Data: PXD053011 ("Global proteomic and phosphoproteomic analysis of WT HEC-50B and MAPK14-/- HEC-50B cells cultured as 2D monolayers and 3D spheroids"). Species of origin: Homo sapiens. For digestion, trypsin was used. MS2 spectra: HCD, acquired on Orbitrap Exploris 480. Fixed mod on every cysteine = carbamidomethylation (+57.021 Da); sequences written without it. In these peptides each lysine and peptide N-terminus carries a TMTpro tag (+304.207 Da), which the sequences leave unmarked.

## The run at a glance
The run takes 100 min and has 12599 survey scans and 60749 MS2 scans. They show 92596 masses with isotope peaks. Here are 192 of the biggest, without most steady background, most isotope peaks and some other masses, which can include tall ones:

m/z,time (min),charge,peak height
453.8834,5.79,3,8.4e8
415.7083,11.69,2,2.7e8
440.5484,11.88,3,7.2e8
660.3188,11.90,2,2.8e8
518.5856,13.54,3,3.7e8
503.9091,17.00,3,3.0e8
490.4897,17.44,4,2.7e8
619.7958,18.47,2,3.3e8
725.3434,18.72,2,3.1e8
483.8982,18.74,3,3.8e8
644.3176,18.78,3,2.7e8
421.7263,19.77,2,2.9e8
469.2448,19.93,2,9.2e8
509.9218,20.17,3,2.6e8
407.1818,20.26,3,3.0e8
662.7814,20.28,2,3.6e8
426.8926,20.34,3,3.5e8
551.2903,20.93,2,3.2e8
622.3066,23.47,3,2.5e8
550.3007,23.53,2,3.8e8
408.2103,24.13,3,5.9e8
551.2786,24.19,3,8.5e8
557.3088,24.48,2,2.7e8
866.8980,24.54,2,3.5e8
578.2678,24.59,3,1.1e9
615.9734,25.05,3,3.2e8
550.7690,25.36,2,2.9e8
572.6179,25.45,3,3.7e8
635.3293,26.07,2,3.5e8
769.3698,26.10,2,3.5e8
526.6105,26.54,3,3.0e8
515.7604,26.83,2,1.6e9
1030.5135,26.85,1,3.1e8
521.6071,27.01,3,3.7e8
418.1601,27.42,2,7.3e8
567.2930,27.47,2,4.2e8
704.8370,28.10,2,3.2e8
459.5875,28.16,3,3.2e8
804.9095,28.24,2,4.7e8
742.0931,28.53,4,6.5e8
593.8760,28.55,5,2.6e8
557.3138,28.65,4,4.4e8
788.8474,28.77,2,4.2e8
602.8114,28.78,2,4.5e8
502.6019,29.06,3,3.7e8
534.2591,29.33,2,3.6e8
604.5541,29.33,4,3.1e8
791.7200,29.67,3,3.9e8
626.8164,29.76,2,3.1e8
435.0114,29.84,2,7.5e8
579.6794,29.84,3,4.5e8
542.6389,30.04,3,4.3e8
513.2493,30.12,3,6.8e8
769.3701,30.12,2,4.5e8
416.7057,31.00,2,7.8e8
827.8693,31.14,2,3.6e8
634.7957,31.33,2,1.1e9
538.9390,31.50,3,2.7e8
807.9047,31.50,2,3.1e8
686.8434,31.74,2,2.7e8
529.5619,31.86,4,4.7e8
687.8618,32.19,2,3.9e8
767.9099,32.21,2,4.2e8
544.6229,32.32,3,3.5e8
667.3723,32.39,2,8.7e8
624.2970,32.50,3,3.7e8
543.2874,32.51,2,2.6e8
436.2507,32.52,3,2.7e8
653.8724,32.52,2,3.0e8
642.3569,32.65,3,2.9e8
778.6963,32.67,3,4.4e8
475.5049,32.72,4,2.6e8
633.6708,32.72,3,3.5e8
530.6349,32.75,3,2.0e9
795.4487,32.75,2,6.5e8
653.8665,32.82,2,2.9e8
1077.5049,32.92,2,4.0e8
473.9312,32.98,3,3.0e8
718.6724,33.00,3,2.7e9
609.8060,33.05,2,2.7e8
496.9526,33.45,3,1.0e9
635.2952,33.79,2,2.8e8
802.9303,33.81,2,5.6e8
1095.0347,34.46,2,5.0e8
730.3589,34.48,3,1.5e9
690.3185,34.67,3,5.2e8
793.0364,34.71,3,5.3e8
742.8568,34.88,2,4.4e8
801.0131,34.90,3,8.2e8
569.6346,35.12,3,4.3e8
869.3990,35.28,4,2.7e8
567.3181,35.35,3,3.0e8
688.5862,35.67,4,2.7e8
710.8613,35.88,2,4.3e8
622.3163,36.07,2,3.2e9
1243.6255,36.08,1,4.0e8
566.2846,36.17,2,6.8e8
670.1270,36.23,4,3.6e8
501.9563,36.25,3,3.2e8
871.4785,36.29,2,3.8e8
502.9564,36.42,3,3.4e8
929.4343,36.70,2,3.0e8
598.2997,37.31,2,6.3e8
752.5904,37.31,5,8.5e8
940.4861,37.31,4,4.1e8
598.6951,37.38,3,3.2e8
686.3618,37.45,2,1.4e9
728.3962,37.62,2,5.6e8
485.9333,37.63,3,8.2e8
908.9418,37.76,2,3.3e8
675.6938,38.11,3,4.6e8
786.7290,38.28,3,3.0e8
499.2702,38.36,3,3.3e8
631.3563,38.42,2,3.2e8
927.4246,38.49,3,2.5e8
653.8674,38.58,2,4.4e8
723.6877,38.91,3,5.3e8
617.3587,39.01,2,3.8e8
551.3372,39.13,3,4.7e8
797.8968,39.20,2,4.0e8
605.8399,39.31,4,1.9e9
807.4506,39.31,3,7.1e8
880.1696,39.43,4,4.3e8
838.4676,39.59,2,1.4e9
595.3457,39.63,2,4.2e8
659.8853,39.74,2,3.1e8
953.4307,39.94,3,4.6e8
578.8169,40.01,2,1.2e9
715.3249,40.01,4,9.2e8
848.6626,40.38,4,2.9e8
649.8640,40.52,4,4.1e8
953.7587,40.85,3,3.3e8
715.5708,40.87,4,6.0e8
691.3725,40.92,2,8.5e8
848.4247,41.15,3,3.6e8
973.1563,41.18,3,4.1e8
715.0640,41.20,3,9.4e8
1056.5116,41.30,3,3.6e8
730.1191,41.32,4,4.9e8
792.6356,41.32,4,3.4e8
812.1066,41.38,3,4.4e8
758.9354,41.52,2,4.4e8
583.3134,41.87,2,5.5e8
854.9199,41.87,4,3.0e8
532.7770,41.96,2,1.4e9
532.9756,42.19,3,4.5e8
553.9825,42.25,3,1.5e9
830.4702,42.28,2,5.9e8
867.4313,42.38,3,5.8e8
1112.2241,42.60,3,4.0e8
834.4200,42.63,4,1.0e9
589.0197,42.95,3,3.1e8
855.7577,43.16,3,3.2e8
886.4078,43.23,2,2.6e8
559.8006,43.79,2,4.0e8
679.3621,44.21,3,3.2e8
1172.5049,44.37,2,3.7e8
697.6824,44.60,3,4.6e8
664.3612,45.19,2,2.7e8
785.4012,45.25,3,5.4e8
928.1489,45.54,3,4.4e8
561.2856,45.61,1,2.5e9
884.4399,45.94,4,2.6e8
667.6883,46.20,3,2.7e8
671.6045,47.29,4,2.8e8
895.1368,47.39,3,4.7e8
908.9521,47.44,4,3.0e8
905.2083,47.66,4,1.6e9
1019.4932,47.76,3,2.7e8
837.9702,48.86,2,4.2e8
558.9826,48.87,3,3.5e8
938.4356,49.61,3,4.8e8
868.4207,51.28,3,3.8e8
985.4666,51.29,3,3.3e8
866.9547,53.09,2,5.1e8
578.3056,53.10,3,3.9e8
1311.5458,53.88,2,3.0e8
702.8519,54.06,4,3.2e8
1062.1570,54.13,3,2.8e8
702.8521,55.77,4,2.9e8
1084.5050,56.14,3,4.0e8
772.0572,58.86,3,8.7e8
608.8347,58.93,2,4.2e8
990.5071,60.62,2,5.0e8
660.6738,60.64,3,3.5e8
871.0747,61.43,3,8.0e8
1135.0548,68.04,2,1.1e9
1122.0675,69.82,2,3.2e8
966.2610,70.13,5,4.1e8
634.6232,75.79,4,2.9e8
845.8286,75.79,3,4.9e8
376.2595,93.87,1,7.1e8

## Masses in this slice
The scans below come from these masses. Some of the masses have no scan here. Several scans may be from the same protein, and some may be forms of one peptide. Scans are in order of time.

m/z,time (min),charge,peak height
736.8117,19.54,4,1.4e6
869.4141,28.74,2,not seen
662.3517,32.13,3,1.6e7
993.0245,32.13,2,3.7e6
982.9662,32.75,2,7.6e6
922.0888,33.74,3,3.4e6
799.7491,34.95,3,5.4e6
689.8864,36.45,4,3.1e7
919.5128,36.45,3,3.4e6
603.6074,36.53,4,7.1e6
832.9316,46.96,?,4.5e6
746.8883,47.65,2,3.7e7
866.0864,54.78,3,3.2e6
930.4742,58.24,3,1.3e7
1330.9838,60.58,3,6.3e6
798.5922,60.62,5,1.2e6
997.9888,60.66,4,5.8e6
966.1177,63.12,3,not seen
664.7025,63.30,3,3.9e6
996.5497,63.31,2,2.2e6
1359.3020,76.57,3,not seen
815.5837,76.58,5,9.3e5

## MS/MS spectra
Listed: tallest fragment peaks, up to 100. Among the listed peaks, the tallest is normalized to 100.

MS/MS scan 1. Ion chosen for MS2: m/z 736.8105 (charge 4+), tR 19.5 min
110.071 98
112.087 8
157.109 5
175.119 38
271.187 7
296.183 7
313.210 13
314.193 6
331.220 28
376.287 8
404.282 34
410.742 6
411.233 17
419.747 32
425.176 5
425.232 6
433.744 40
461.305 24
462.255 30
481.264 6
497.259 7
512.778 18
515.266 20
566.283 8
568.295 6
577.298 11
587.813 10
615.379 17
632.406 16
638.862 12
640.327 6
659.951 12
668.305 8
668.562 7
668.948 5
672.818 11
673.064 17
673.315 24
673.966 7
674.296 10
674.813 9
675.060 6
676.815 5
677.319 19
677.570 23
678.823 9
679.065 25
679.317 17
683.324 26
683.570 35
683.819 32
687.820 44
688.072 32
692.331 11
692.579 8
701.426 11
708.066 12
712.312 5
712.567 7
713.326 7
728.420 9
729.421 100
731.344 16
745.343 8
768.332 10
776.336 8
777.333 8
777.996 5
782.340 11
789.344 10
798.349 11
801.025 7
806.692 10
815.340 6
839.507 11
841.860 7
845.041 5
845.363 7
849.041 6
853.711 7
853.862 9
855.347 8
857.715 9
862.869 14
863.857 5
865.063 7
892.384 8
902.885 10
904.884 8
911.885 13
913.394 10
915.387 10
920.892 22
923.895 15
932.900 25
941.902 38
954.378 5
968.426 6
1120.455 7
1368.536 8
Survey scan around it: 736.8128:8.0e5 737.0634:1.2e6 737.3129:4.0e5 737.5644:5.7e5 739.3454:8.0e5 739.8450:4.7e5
Top hit: VGPGNHGTEGSGGERHS[Phospho]DTDS[Phospho]DRR
Conf.: 50%
Alternative assignments: VGPGNHGTEGS[Phospho]GGERHSDTDS[Phospho]DRR, probability 35%; something unlisted, probability 15%
From: Translocation protein SEC62 (SEC62, Q99442)
Identified fragments (first sequence):
  110.07 imm H
  112.09 imm R-17
  157.11 y1-18
  175.12 y1
  313.21 y2-18
  314.19 y2-17
  331.22 y2
  376.29 a1
  404.28 b1
  425.18 int HGTE
  425.23 b6-17^2
  433.74 b6^2
  461.31 b2
  462.26 b7^2
  512.78 b8^2
  515.27 y4-98
  566.28 b15^3
  568.30 b9-18^2
  577.30 b9^2
  615.38 b4
  640.33 b11-18^2
  701.43 a5
  712.31 precursor-98^4
  712.57 precursor-98^4 iso1
  729.42 b5
  731.34 y6-98
  778.00 b20^3

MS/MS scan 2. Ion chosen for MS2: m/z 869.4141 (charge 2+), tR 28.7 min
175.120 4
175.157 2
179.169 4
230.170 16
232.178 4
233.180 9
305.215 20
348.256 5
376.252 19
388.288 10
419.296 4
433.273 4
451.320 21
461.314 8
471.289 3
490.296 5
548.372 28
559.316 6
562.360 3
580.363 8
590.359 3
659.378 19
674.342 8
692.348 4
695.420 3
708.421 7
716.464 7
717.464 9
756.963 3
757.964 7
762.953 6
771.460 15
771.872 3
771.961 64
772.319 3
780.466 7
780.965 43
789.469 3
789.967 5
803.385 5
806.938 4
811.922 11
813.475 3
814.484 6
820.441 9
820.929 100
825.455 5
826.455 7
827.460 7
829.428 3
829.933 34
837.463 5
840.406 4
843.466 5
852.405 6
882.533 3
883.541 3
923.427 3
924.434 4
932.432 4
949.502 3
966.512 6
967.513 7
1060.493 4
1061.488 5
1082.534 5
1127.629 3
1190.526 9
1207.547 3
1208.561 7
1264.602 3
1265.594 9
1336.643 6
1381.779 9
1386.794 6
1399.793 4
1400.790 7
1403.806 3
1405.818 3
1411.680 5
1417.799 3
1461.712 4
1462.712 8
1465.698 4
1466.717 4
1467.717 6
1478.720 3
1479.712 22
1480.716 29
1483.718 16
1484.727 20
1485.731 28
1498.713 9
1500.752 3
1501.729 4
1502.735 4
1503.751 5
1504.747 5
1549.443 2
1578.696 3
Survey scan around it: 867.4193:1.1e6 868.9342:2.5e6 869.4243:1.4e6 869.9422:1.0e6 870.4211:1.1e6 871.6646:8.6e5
Top hit: AGGS[Phospho]DEEQEK
Conf.: 90%
From: RNA polymerase II-associated factor 1 homolog (PAF1, Q8N7H5)
Identified fragments:
  305.22 tag ion
  348.26 a1
  376.25 b1
  433.27 b2
  451.32 y1
  490.30 b3
  559.32 b4-98
  580.36 y2
  674.34 b5-98
  708.42 y3
  772.32 b5
  803.39 b6-98
  820.44 y4-17
  837.46 y4
  932.43 b7-98
  966.51 y5
  1060.49 b8-98
  1061.49 b8-98 iso1
  1264.60 y9-98

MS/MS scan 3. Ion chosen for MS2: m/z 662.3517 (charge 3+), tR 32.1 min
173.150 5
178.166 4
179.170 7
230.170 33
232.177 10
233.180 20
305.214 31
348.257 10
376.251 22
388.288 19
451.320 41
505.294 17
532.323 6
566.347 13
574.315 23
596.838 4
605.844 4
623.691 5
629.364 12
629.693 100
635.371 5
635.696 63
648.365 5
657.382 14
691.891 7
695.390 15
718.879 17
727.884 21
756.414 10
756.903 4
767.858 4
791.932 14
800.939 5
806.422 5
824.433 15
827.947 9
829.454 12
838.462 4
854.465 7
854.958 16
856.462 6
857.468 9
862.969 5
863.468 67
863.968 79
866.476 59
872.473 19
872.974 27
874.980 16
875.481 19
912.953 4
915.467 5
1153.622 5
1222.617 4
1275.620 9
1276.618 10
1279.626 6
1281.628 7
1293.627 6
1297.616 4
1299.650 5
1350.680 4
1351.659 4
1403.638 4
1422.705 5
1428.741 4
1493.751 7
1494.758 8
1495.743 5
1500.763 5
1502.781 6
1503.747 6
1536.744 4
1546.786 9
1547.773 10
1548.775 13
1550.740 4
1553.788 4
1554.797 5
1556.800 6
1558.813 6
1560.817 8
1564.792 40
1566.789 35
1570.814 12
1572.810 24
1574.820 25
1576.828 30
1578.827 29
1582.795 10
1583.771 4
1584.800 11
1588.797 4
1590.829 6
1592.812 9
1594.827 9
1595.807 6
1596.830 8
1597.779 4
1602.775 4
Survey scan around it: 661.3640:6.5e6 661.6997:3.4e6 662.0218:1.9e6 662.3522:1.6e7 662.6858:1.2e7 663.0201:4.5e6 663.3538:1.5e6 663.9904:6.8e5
Top hit: AES[Phospho]GKEEDK
Conf.: 99%
From: Translocation protein SEC62 (SEC62, Q99442)
Identified fragments:
  305.21 tag ion
  348.26 a1
  376.25 b1
  451.32 y1
  505.29 b2
  532.32 b5-98^2
  566.35 y2
  574.32 b3-98
  629.69 precursor-98^3
  657.38 y6^2
  691.89 y7-98^2
  695.39 y3
  718.88 b8-98^2
  756.41 y8-98^2
  806.42 y4-18
  824.43 y4

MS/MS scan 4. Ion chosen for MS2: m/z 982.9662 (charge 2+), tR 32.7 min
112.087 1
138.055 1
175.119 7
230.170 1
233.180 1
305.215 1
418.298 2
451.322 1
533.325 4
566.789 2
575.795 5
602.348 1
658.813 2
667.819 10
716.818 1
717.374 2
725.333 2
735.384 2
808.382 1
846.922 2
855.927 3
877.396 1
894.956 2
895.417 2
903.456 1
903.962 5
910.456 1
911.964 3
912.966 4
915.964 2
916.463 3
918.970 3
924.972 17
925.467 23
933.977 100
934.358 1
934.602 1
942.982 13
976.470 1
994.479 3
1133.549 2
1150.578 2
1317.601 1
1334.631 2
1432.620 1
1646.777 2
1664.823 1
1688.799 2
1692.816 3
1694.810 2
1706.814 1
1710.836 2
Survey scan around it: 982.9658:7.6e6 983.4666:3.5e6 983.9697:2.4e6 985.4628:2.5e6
Top hit: LDS[Phospho]DRVSSASSTAER
Conf.: 98%
From: Afadin (AFDN, P55196)
Identified fragments:
  112.09 imm R-17
  175.12 y1
  305.22 tag ion
  418.30 b1
  533.33 b2
  566.79 y11-18^2
  575.80 y11^2
  602.35 b3-98
  667.82 y13-98^2
  716.82 y13^2
  717.37 b4-98
  725.33 y14-98^2
  808.38 y8
  846.92 b14-98^2
  877.40 y9-18
  895.42 y9
  933.98 precursor-98^2
  976.47 y10-18
  994.48 y10
  1133.55 y11-17
  1150.58 y11
  1334.63 y13-98
  1432.62 y13
  1692.82 b14-98

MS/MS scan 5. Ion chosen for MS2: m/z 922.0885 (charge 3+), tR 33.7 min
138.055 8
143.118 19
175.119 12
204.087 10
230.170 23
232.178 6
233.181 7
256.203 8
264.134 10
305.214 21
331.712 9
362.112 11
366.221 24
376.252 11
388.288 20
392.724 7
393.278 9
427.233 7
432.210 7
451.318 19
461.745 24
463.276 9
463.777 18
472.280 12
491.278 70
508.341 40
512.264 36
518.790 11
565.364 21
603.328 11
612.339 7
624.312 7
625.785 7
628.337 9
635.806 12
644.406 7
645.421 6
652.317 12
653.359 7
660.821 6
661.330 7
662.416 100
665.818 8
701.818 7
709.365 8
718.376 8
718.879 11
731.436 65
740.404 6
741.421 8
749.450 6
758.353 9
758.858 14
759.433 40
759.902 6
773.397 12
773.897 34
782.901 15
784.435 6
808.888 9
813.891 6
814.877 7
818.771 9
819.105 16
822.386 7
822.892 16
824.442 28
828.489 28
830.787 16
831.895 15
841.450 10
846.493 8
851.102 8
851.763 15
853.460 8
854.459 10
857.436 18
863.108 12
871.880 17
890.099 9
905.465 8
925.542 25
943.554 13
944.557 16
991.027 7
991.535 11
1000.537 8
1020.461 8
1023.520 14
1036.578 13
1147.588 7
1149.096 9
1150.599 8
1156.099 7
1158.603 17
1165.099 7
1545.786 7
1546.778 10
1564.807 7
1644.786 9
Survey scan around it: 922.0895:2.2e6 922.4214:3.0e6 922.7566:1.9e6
Top hit: no reliable match

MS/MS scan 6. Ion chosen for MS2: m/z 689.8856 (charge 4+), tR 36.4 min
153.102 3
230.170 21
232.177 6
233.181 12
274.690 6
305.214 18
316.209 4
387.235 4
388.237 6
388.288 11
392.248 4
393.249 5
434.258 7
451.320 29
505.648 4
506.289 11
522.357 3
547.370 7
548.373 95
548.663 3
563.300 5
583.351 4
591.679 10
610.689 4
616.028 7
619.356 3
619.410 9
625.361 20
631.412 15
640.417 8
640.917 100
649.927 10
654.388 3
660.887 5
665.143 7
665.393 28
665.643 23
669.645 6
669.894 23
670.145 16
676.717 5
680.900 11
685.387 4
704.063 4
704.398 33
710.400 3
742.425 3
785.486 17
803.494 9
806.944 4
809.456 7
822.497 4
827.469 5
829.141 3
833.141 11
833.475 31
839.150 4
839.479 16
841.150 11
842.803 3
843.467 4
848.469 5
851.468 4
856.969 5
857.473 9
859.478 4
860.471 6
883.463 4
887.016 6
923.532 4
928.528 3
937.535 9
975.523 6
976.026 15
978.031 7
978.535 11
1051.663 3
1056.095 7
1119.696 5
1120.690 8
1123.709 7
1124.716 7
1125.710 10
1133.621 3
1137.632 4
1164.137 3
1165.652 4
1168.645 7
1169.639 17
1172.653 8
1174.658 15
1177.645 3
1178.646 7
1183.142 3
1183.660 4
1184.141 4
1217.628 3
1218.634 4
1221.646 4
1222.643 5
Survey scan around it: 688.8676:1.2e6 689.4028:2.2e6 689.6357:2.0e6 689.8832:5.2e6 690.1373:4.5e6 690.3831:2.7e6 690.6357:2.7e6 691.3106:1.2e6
Top hit: EESKKEETPGT[Phospho]PK
Conf.: 99%
From: Translocation protein SEC62 (SEC62, Q99442)
Identified fragments:
  274.69 y2^2
  305.21 tag ion
  316.21 y3-98^2
  393.25 y5-98^2
  434.26 b1
  451.32 y1
  505.65 b5^3
  548.37 y2
  548.66 b6^3
  563.30 b2
  591.68 b7^3
  625.36 b8^3
  631.41 y3-98
  665.39 precursor-98^4
  665.64 precursor-98^4 iso1
  676.72 b10^3
  685.39 precursor-18^4
  785.49 y5-98
  822.50 b6^2
  883.46 y5
  887.02 b7^2
  928.53 b8-18^2
  937.54 b8^2
  1056.10 b11-98^2

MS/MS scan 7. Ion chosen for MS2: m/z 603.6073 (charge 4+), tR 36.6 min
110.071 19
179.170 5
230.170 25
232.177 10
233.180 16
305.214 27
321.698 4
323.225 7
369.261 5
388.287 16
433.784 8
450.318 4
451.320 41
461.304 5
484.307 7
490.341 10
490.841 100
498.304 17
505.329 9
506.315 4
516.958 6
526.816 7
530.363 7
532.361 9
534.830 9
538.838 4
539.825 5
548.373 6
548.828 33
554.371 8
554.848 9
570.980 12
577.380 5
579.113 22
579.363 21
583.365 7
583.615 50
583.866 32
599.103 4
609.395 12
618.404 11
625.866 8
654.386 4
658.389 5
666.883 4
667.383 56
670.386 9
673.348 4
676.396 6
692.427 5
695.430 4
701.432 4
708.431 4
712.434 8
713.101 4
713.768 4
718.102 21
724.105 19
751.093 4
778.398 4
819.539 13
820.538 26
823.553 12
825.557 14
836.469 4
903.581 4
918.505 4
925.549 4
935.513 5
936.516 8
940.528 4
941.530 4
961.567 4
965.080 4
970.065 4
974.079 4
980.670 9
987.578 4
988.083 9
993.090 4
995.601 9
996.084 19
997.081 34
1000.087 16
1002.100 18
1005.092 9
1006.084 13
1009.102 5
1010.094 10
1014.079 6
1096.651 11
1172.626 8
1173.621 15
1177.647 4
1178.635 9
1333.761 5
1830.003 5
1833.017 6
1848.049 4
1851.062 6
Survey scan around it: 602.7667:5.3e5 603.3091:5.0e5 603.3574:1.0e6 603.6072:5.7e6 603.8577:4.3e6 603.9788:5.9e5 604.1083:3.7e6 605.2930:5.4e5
Top hit: KEETPGT[Phospho]PKK
Conf.: 99%
From: Translocation protein SEC62 (SEC62, Q99442)
Identified fragments:
  305.21 tag ion
  369.26 b1^2
  433.78 b2^2
  451.32 y1
  490.84 y3^2
  498.30 b3^2
  532.36 y4-98^2
  539.83 b4-18^2
  548.83 b4^2
  579.11 precursor-98^4
  579.36 precursor-98^4 iso1
  599.10 precursor-18^4
  609.40 y6-98^2
  625.87 b6^2
  658.39 y6^2
  667.38 b7-98^2
  980.67 y3
  995.60 b3
  1096.65 b4
  1333.76 b7-98

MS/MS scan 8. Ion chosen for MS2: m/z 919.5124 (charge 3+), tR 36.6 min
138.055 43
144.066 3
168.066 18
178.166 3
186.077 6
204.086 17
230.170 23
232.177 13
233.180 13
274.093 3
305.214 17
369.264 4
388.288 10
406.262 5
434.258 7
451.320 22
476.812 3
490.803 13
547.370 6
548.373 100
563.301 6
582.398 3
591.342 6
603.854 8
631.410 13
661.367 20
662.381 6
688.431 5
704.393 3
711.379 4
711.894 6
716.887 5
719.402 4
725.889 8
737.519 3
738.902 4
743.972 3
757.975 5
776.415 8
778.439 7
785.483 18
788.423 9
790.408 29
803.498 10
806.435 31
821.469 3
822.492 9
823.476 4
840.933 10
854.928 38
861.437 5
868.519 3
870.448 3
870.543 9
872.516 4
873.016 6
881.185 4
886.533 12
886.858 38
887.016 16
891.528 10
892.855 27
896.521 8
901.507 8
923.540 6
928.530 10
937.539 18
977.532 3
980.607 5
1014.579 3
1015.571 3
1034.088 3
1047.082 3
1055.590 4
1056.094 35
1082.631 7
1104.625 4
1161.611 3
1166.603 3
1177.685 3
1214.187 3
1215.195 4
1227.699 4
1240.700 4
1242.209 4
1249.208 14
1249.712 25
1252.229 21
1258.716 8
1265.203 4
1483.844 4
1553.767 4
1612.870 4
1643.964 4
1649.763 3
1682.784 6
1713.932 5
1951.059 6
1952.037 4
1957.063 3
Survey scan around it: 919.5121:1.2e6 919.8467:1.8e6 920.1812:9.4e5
Same neutral mass as scan 6, in a different charge state and at about the same time. The peaks in common include scan 6's b1, b2, b6^2, b7^2, b8^2, y1 and y2.
Top hit: EESKKEETPGT[Phospho]PK
Conf.: 98%
From: Translocation protein SEC62 (SEC62, Q99442)
Identified fragments:
  305.21 tag ion
  406.26 a1
  434.26 b1
  451.32 y1
  548.37 y2
  563.30 b2
  631.41 y3-98
  688.43 y4-98
  711.38 y3-18
  757.98 b5^2
  785.48 y5-98
  822.49 b6^2
  886.53 y6-98
  886.86 precursor-98^3
  887.02 b7^2
  928.53 b8-18^2
  937.54 b8^2
  1014.58 b10^2
  1015.57 y7-98
  1056.09 b11-98^2
  1082.63 b4
  1104.63 b12-98^2
  1643.96 b6

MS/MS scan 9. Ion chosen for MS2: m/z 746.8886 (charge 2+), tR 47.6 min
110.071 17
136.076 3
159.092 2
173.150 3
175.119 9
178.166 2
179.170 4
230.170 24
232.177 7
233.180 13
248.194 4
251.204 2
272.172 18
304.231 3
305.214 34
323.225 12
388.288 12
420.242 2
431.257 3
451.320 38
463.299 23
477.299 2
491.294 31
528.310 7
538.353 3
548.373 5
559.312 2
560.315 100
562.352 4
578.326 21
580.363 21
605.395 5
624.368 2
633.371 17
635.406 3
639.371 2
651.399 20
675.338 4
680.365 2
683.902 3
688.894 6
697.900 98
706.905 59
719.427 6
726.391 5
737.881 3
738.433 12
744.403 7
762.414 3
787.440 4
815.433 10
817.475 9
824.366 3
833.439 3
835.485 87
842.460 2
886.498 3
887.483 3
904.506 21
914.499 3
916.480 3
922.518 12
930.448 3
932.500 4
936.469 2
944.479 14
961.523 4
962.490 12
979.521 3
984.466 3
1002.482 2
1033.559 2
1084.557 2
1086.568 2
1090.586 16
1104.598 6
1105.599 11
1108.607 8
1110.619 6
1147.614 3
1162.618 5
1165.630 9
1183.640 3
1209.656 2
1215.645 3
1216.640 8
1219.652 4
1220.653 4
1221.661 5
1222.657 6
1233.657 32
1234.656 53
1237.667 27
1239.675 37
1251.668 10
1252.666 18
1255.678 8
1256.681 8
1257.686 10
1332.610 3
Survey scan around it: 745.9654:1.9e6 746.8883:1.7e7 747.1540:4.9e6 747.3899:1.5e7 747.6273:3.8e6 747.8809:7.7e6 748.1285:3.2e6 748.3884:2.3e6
Top hit: WDAT[Phospho]SPK
Conf.: 90%
From: LON peptidase N-terminal domain and RING finger protein 3 (LONRF3, Q496Y0)
Identified fragments:
  159.09 imm W
  305.21 tag ion
  451.32 y1
  463.30 a1
  491.29 b1
  548.37 y2
  578.33 a2
  635.41 y3
  697.90 precursor-98^2
  737.88 precursor-18^2
  904.51 y6-98
  944.48 b6-98
  984.47 y6-18
  1002.48 y6

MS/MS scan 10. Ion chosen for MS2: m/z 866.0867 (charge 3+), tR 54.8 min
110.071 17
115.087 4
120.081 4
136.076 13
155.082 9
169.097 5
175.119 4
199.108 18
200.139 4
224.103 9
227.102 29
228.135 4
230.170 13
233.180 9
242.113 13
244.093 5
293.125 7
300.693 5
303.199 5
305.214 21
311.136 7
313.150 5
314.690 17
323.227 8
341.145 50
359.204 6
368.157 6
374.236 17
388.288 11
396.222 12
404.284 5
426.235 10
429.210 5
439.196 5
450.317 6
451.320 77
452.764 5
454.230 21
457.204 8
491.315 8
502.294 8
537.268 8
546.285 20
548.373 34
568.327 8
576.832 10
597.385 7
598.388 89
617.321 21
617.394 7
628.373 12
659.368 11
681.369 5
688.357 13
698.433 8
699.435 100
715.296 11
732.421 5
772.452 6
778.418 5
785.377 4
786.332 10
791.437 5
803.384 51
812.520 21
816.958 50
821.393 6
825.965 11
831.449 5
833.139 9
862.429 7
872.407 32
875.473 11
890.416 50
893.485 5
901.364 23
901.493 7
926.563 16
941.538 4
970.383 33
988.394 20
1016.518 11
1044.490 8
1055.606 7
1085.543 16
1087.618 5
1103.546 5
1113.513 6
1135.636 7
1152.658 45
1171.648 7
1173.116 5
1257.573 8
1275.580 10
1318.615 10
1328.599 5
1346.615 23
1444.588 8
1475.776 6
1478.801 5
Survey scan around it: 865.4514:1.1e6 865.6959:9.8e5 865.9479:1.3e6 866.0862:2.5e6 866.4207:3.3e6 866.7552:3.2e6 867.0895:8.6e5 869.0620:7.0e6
Top hit: S[Phospho]QDADSPGSSGAPENLTFK
Conf.: 99%
From: Afadin (AFDN, P55196)
Identified fragments:
  120.08 imm F
  155.08 int PG
  169.10 int AP
  199.11 int PE-28
  200.14 int NL-28
  224.10 int SPG-18
  227.10 int PE
  228.14 int NL
  242.11 int SPG
  244.09 int QD
  305.21 tag ion
  313.15 int SGAP
  341.15 int PEN
  451.32 y1
  454.23 int PENL
  457.20 int PGSSGA
  502.29 b2-98
  576.83 y7^2
  598.39 y2
  617.32 b3-98
  688.36 b4-98
  699.44 y3
  715.30 b3
  786.33 b4
  803.38 b5-98
  812.52 y4
  890.42 b6-98
  901.36 b5
  926.56 y5
  970.38 b6-18
  988.39 b6
  1044.49 b8-98
  1055.61 y6
  1135.64 y7-17
  1152.66 y7
  1275.58 b11-98
  1346.62 b12-98
  1444.59 b12

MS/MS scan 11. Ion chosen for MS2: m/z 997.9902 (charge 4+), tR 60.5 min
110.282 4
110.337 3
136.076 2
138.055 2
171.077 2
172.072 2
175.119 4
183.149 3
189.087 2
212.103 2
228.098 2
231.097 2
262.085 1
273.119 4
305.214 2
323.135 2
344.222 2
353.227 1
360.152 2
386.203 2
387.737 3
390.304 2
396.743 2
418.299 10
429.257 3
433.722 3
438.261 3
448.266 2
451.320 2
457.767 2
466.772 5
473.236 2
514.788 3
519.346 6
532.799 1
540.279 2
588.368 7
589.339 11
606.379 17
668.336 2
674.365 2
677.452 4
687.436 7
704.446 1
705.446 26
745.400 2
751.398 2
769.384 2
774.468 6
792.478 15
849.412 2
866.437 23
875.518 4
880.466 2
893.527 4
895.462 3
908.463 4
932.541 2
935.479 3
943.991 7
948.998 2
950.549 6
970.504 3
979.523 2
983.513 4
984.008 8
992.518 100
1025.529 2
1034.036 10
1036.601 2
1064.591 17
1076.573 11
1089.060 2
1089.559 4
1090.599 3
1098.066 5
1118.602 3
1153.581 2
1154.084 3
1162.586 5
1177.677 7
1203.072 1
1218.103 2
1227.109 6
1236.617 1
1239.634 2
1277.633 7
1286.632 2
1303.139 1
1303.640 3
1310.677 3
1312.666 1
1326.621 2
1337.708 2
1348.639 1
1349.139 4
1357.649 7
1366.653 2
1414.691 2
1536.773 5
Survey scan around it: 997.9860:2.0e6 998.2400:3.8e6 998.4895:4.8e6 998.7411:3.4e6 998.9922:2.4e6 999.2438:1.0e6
Top hit: ITSVSTGNLCTEEQT[Phospho]PPPRPEAYPIPTQTYTR
Conf.: 99%
From: Afadin (AFDN, P55196)
Identified fragments:
  136.08 imm Y
  171.08 int TS-18
  172.07 int GN
  175.12 y1
  189.09 int TS
  231.10 int TE
  262.09 int CT
  273.12 int TGN
  305.21 tag ion
  360.15 int STGN
  386.20 int TGNL
  390.30 a1
  418.30 b1
  433.72 y7^2
  448.27 int PPPR
  519.35 b2
  540.28 y4
  588.37 b3-18
  606.38 b3
  668.34 y5
  674.37 int PPPRPE
  677.45 a4
  687.44 b4-18
  705.45 b4
  769.38 y6
  774.47 b5-18
  792.48 b5
  849.41 y7-17
  866.44 y7
  875.52 b6-18
  893.53 b6
  895.46 y15^2
  932.54 b7-18
  935.48 y16-17^2
  943.99 y16^2
  950.55 b7
  979.52 y8
  983.51 y17-18^2
  984.01 y17-17^2
  992.52 y17^2
  1034.04 y18-98^2
  1036.60 a8
  1064.59 b8
  1076.57 y9
  1098.07 y19-98^2
  1162.59 y20-98^2
  1177.68 b9
  1203.07 y20-17^2
  1239.63 y10
  1277.63 y22-98^2
  1310.68 y11
  1326.62 y22^2
  1337.71 b10
  1357.65 y23-98^2
  1366.65 b22-18^2
  1536.77 y13

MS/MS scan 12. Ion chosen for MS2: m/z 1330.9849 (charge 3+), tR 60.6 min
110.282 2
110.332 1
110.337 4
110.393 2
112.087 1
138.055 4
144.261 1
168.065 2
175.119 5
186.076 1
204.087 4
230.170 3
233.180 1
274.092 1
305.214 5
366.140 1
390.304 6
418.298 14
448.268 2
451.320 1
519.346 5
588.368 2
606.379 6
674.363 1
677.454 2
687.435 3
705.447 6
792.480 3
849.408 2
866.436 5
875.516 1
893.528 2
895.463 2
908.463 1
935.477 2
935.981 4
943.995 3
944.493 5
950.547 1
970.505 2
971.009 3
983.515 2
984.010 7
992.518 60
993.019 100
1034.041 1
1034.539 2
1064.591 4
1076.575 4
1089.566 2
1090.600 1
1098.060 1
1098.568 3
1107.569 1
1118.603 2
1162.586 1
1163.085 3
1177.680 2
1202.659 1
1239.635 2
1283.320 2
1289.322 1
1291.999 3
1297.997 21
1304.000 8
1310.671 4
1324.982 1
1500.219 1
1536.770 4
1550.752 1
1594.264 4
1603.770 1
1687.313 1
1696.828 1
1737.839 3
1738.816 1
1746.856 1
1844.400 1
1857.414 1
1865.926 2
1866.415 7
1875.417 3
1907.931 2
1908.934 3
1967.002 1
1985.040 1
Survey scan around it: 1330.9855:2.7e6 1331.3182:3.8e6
Top hit: ITSVSTGNLCTEEQT[Phospho]PPPRPEAYPIPTQTYTR selected as M+2
Conf.: 75%
Alternative assignments: ITSVSTGNLCTEEQ[Deamidated]T[Phospho]PPPRPEAYPIPTQTYTR selected as M+1, probability 20%
From: Afadin (AFDN, P55196)
Identified fragments (first sequence):
  112.09 imm R-17
  175.12 y1
  305.21 tag ion
  390.30 a1
  418.30 b1
  448.27 int PPPR
  519.35 b2
  588.37 b3-18
  606.38 b3
  674.36 int PPPRPE
  677.45 a4
  687.44 b4-18
  705.45 b4
  792.48 b5
  849.41 y7-17
  866.44 y7
  875.52 b6-18
  893.53 b6
  895.46 y15^2
  935.48 y16-17^2
  935.98 y16-17^2 iso1
  944.00 y16^2
  944.49 y16^2 iso1
  950.55 b7
  983.52 y17-18^2
  984.01 y17-17^2
  992.52 y17^2
  993.02 y17^2 iso1
  1034.04 y18-98^2
  1034.54 y18-98^2 iso1
  1064.59 b8
  1076.58 y9
  1098.06 y19-98^2
  1098.57 y19-98^2 iso1
  1162.59 y20-98^2
  1163.09 y20-98^2 iso1
  1177.68 b9
  1239.64 y10
  1310.67 y11
  1536.77 y13
  1696.83 b13
  1907.93 b31^2
  1967.00 y17-17

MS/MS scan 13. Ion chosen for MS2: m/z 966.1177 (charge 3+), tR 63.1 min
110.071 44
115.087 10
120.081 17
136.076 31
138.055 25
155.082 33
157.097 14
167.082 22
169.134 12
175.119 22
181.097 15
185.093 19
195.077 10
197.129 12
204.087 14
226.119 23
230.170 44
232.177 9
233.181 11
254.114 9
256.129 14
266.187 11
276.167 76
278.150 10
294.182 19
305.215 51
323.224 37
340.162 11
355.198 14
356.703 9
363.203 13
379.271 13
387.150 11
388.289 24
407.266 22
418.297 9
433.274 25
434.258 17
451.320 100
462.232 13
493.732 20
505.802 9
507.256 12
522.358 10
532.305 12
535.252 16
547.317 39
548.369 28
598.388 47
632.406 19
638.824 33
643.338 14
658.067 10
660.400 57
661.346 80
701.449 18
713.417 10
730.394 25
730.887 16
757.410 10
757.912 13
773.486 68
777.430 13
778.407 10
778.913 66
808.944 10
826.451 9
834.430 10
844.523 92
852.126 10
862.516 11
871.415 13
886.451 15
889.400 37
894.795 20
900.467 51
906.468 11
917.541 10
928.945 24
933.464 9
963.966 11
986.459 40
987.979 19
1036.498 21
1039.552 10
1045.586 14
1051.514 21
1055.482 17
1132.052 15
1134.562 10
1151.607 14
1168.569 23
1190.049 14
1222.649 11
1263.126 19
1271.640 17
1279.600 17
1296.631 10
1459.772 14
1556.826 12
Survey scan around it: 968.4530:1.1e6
Top hit: unknown

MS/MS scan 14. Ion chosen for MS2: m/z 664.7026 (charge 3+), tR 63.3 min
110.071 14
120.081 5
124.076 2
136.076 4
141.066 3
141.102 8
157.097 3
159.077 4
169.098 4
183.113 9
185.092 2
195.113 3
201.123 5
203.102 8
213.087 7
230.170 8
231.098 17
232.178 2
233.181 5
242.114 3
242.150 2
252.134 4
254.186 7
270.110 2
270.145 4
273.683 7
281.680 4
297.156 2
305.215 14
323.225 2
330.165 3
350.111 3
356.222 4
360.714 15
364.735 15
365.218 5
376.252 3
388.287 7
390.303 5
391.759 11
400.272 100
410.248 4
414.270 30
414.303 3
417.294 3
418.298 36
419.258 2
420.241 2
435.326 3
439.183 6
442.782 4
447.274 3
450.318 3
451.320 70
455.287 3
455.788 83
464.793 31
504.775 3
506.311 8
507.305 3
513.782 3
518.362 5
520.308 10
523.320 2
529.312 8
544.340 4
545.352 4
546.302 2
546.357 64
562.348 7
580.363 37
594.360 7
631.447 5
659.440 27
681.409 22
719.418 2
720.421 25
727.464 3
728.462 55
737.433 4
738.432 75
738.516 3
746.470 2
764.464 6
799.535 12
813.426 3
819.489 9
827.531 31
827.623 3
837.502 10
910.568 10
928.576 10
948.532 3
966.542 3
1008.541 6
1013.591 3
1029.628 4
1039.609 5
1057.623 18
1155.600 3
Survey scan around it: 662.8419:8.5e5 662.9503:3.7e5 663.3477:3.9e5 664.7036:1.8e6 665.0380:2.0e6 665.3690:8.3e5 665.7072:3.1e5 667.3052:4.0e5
Top hit: LQLS[Phospho]VTEVGTEK
Conf.: 99%
From: Afadin (AFDN, P55196)
Identified fragments:
  141.07 int GT-18
  157.10 int VG
  159.08 int GT
  183.11 int VT-18
  201.12 int VT
  203.10 int TE-28
  213.09 int TE-18
  231.10 int TE
  242.15 int QL
  281.68 y2-18^2
  305.22 tag ion
  330.17 int VTE
  360.71 y4-18^2
  390.30 a1
  410.25 y5-18^2
  418.30 b1
  419.26 y5^2
  451.32 y1
  518.36 a2
  546.36 b2
  562.35 y2-18
  580.36 y2
  631.45 a3
  659.44 b3
  681.41 y3
  720.42 y4-18
  728.46 b4-98
  738.43 y4
  819.49 y5-18
  827.53 b5-98
  837.50 y5
  928.58 b6-98
  948.53 y6-18
  966.54 y6
  1008.54 b6-18
  1057.62 b7-98
  1155.60 b7

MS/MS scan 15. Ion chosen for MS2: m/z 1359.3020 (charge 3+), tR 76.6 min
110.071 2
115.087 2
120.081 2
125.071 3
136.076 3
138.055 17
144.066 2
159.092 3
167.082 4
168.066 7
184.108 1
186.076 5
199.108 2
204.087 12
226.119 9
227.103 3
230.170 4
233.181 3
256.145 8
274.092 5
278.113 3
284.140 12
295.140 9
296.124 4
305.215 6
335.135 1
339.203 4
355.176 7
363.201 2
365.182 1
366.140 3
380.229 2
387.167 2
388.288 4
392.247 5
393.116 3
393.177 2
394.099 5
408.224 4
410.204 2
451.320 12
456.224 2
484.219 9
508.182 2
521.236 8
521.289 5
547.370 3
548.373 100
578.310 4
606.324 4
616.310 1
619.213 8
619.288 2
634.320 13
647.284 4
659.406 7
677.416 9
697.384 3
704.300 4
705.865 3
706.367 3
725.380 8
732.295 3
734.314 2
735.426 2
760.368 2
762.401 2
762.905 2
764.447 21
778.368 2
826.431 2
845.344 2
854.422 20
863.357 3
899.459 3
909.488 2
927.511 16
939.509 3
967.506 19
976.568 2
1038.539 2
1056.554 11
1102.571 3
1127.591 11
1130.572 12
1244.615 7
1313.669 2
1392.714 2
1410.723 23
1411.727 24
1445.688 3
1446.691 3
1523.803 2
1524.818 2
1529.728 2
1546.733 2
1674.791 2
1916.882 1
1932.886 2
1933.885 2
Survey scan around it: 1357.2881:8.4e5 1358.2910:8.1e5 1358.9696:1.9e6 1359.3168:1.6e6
Top hit: SEGFELYNNSTQN[Deamidated]GSPES[Phospho]PQLPWAEYSEPK selected as M+1
Conf.: 45%
Alternative assignments: SEGFELYNNSTQNGSPES[Phospho]PQLPWAEYSEPK selected as M+2, probability 35%; SEGFELYNNSTQNGS[Phospho]PESPQLPWAEYSEPK selected as M+2, probability 5%; SEGFELYNNSTQNGSPES[Phospho]PQ[Deamidated]LPWAEYSEPK selected as M+1, probability 5%
From: Afadin (AFDN, P55196)
Identified fragments (first sequence):
  120.08 imm F
  136.08 imm Y
  159.09 imm W
  199.11 int PE-28
  226.12 int PQ
  227.10 int PE
  256.15 int PW-28
  278.11 int YN
  284.14 int PW
  305.22 tag ion
  339.20 int PQL
  355.18 int PWA
  387.17 int WAE
  392.25 b1
  393.12 int S[Phospho]PQ
  394.10 int PES[Phospho]
  451.32 y1
  484.22 int PWAE
  521.29 b2
  548.37 y2
  578.31 b3
  619.21 int PES[Phospho]PQ
  647.28 int PWAEY
  659.41 y3-18
  677.42 y3
  697.38 a4
  705.87 y9^2
  706.37 y9^2 iso1
  725.38 b4
  732.30 int PES[Phospho]PQL
  734.31 int PWAEYS
  762.40 y10^2
  762.91 y10^2 iso1
  764.45 y4
  826.43 y11^2
  854.42 b5
  927.51 y5
  939.51 a6
  967.51 b6
  1038.54 y6-18
  1056.55 y6
  1102.57 a7
  1127.59 y7
  1130.57 b7
  1244.62 b8
  1313.67 y8
  1392.71 y9-18
  1410.72 y9
  1411.73 y9 iso1
  1445.69 b10
  1446.69 b10 iso1
  1523.80 y10
  1524.82 y10 iso1
  1546.73 b11
  1674.79 b12
  1933.89 b15

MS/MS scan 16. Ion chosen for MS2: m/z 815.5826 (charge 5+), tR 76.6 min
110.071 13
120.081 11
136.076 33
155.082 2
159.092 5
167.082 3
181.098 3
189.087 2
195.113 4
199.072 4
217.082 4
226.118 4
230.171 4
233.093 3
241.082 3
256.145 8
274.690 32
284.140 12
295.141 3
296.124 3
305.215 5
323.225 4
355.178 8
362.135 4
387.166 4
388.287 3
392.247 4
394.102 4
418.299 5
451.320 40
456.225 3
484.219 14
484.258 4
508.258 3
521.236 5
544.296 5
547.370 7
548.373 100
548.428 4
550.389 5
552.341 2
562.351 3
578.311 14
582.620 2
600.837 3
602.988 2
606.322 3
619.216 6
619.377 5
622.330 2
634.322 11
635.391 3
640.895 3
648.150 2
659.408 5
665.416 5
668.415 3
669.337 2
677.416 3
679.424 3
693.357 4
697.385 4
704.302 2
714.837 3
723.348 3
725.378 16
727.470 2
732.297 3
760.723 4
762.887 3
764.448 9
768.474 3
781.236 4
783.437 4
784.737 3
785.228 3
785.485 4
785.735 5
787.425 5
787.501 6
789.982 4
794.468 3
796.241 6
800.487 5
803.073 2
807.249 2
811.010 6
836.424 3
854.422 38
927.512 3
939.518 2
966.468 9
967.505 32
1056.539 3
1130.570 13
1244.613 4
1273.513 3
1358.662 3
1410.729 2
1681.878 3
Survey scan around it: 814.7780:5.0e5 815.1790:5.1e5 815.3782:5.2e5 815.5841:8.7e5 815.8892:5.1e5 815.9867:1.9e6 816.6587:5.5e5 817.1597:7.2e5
Top hit: SEGFELYNNSTQNGS[Phospho]PESPQLPWAEYSEPK
Conf.: 45%
Alternative assignments: SEGFELYNNSTQNGSPES[Phospho]PQLPWAEYSEPK, probability 45%
From: Afadin (AFDN, P55196)
Identified fragments (first sequence):
  120.08 imm F
  136.08 imm Y
  159.09 imm W
  189.09 int ST
  199.07 int ES-18
  217.08 int ES
  226.12 int PQ
  256.15 int PW-28
  274.69 y2^2
  284.14 int PW
  305.22 tag ion
  355.18 int PWA
  387.17 int WAE
  392.25 b1
  394.10 int S[Phospho]PE
  451.32 y1
  484.22 int PWAE
  548.37 y2
  578.31 b3
  659.41 y3-18
  677.42 y3
  697.39 a4
  725.38 b4
  764.45 y4
  854.42 b5
  927.51 y5
  939.52 a6
  967.51 b6
  1130.57 b7
  1244.61 b8
  1358.66 b9
  1410.73 y9

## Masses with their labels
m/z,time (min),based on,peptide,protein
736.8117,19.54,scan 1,VGPGNHGTEGSGGERHS[Phospho]DTDS[Phospho]DRR (site uncertain),SEC62
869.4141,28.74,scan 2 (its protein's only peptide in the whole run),AGGS[Phospho]DEEQEK,PAF1 (rests on one peptide)
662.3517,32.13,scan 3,AES[Phospho]GKEEDK,SEC62
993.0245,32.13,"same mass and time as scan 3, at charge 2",AES[Phospho]GKEEDK,SEC62
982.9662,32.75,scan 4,LDS[Phospho]DRVSSASSTAER,AFDN
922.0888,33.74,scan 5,unassigned,-
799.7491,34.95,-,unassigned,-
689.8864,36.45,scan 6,EESKKEETPGT[Phospho]PK,SEC62
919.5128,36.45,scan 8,EESKKEETPGT[Phospho]PK,SEC62
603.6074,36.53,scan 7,KEETPGT[Phospho]PKK,SEC62
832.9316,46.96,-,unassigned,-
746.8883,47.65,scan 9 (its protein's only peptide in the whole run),WDAT[Phospho]SPK,LONRF3 (rests on one peptide)
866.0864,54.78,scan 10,S[Phospho]QDADSPGSSGAPENLTFK,AFDN
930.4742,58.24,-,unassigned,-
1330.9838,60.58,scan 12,ITSVSTGNLCTEEQT[Phospho]PPPRPEAYPIPTQTYTR selected as M+2 (uncertain),AFDN
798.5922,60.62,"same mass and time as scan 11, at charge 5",ITSVSTGNLCTEEQT[Phospho]PPPRPEAYPIPTQTYTR,AFDN
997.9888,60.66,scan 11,ITSVSTGNLCTEEQT[Phospho]PPPRPEAYPIPTQTYTR,AFDN
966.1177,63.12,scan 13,unassigned,-
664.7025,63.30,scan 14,LQLS[Phospho]VTEVGTEK,AFDN
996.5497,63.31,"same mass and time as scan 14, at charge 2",LQLS[Phospho]VTEVGTEK,AFDN
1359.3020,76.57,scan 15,SEGFELYNNSTQN[Deamidated]GSPES[Phospho]PQLPWAEYSEPK selected as M+1 (modification uncertain),AFDN
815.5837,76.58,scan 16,SEGFELYNNSTQNGS[Phospho]PESPQLPWAEYSEPK (site uncertain),AFDN

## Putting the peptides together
- Scans 1, 3, 6, 7 and 8: 4 peptides of Translocation protein SEC62 (SEC62, Q99442). These scans cover residues 115-123, 148-161 and 325-348 of its 399 residues.
- Scans 4, 10, 11, 12, 14, 15 and 16: 5 peptides of Afadin (AFDN, P55196). These scans cover residues 421-432, 555-569, 1126-1155, 1197-1228 and 1774-1792 of its 1824 residues.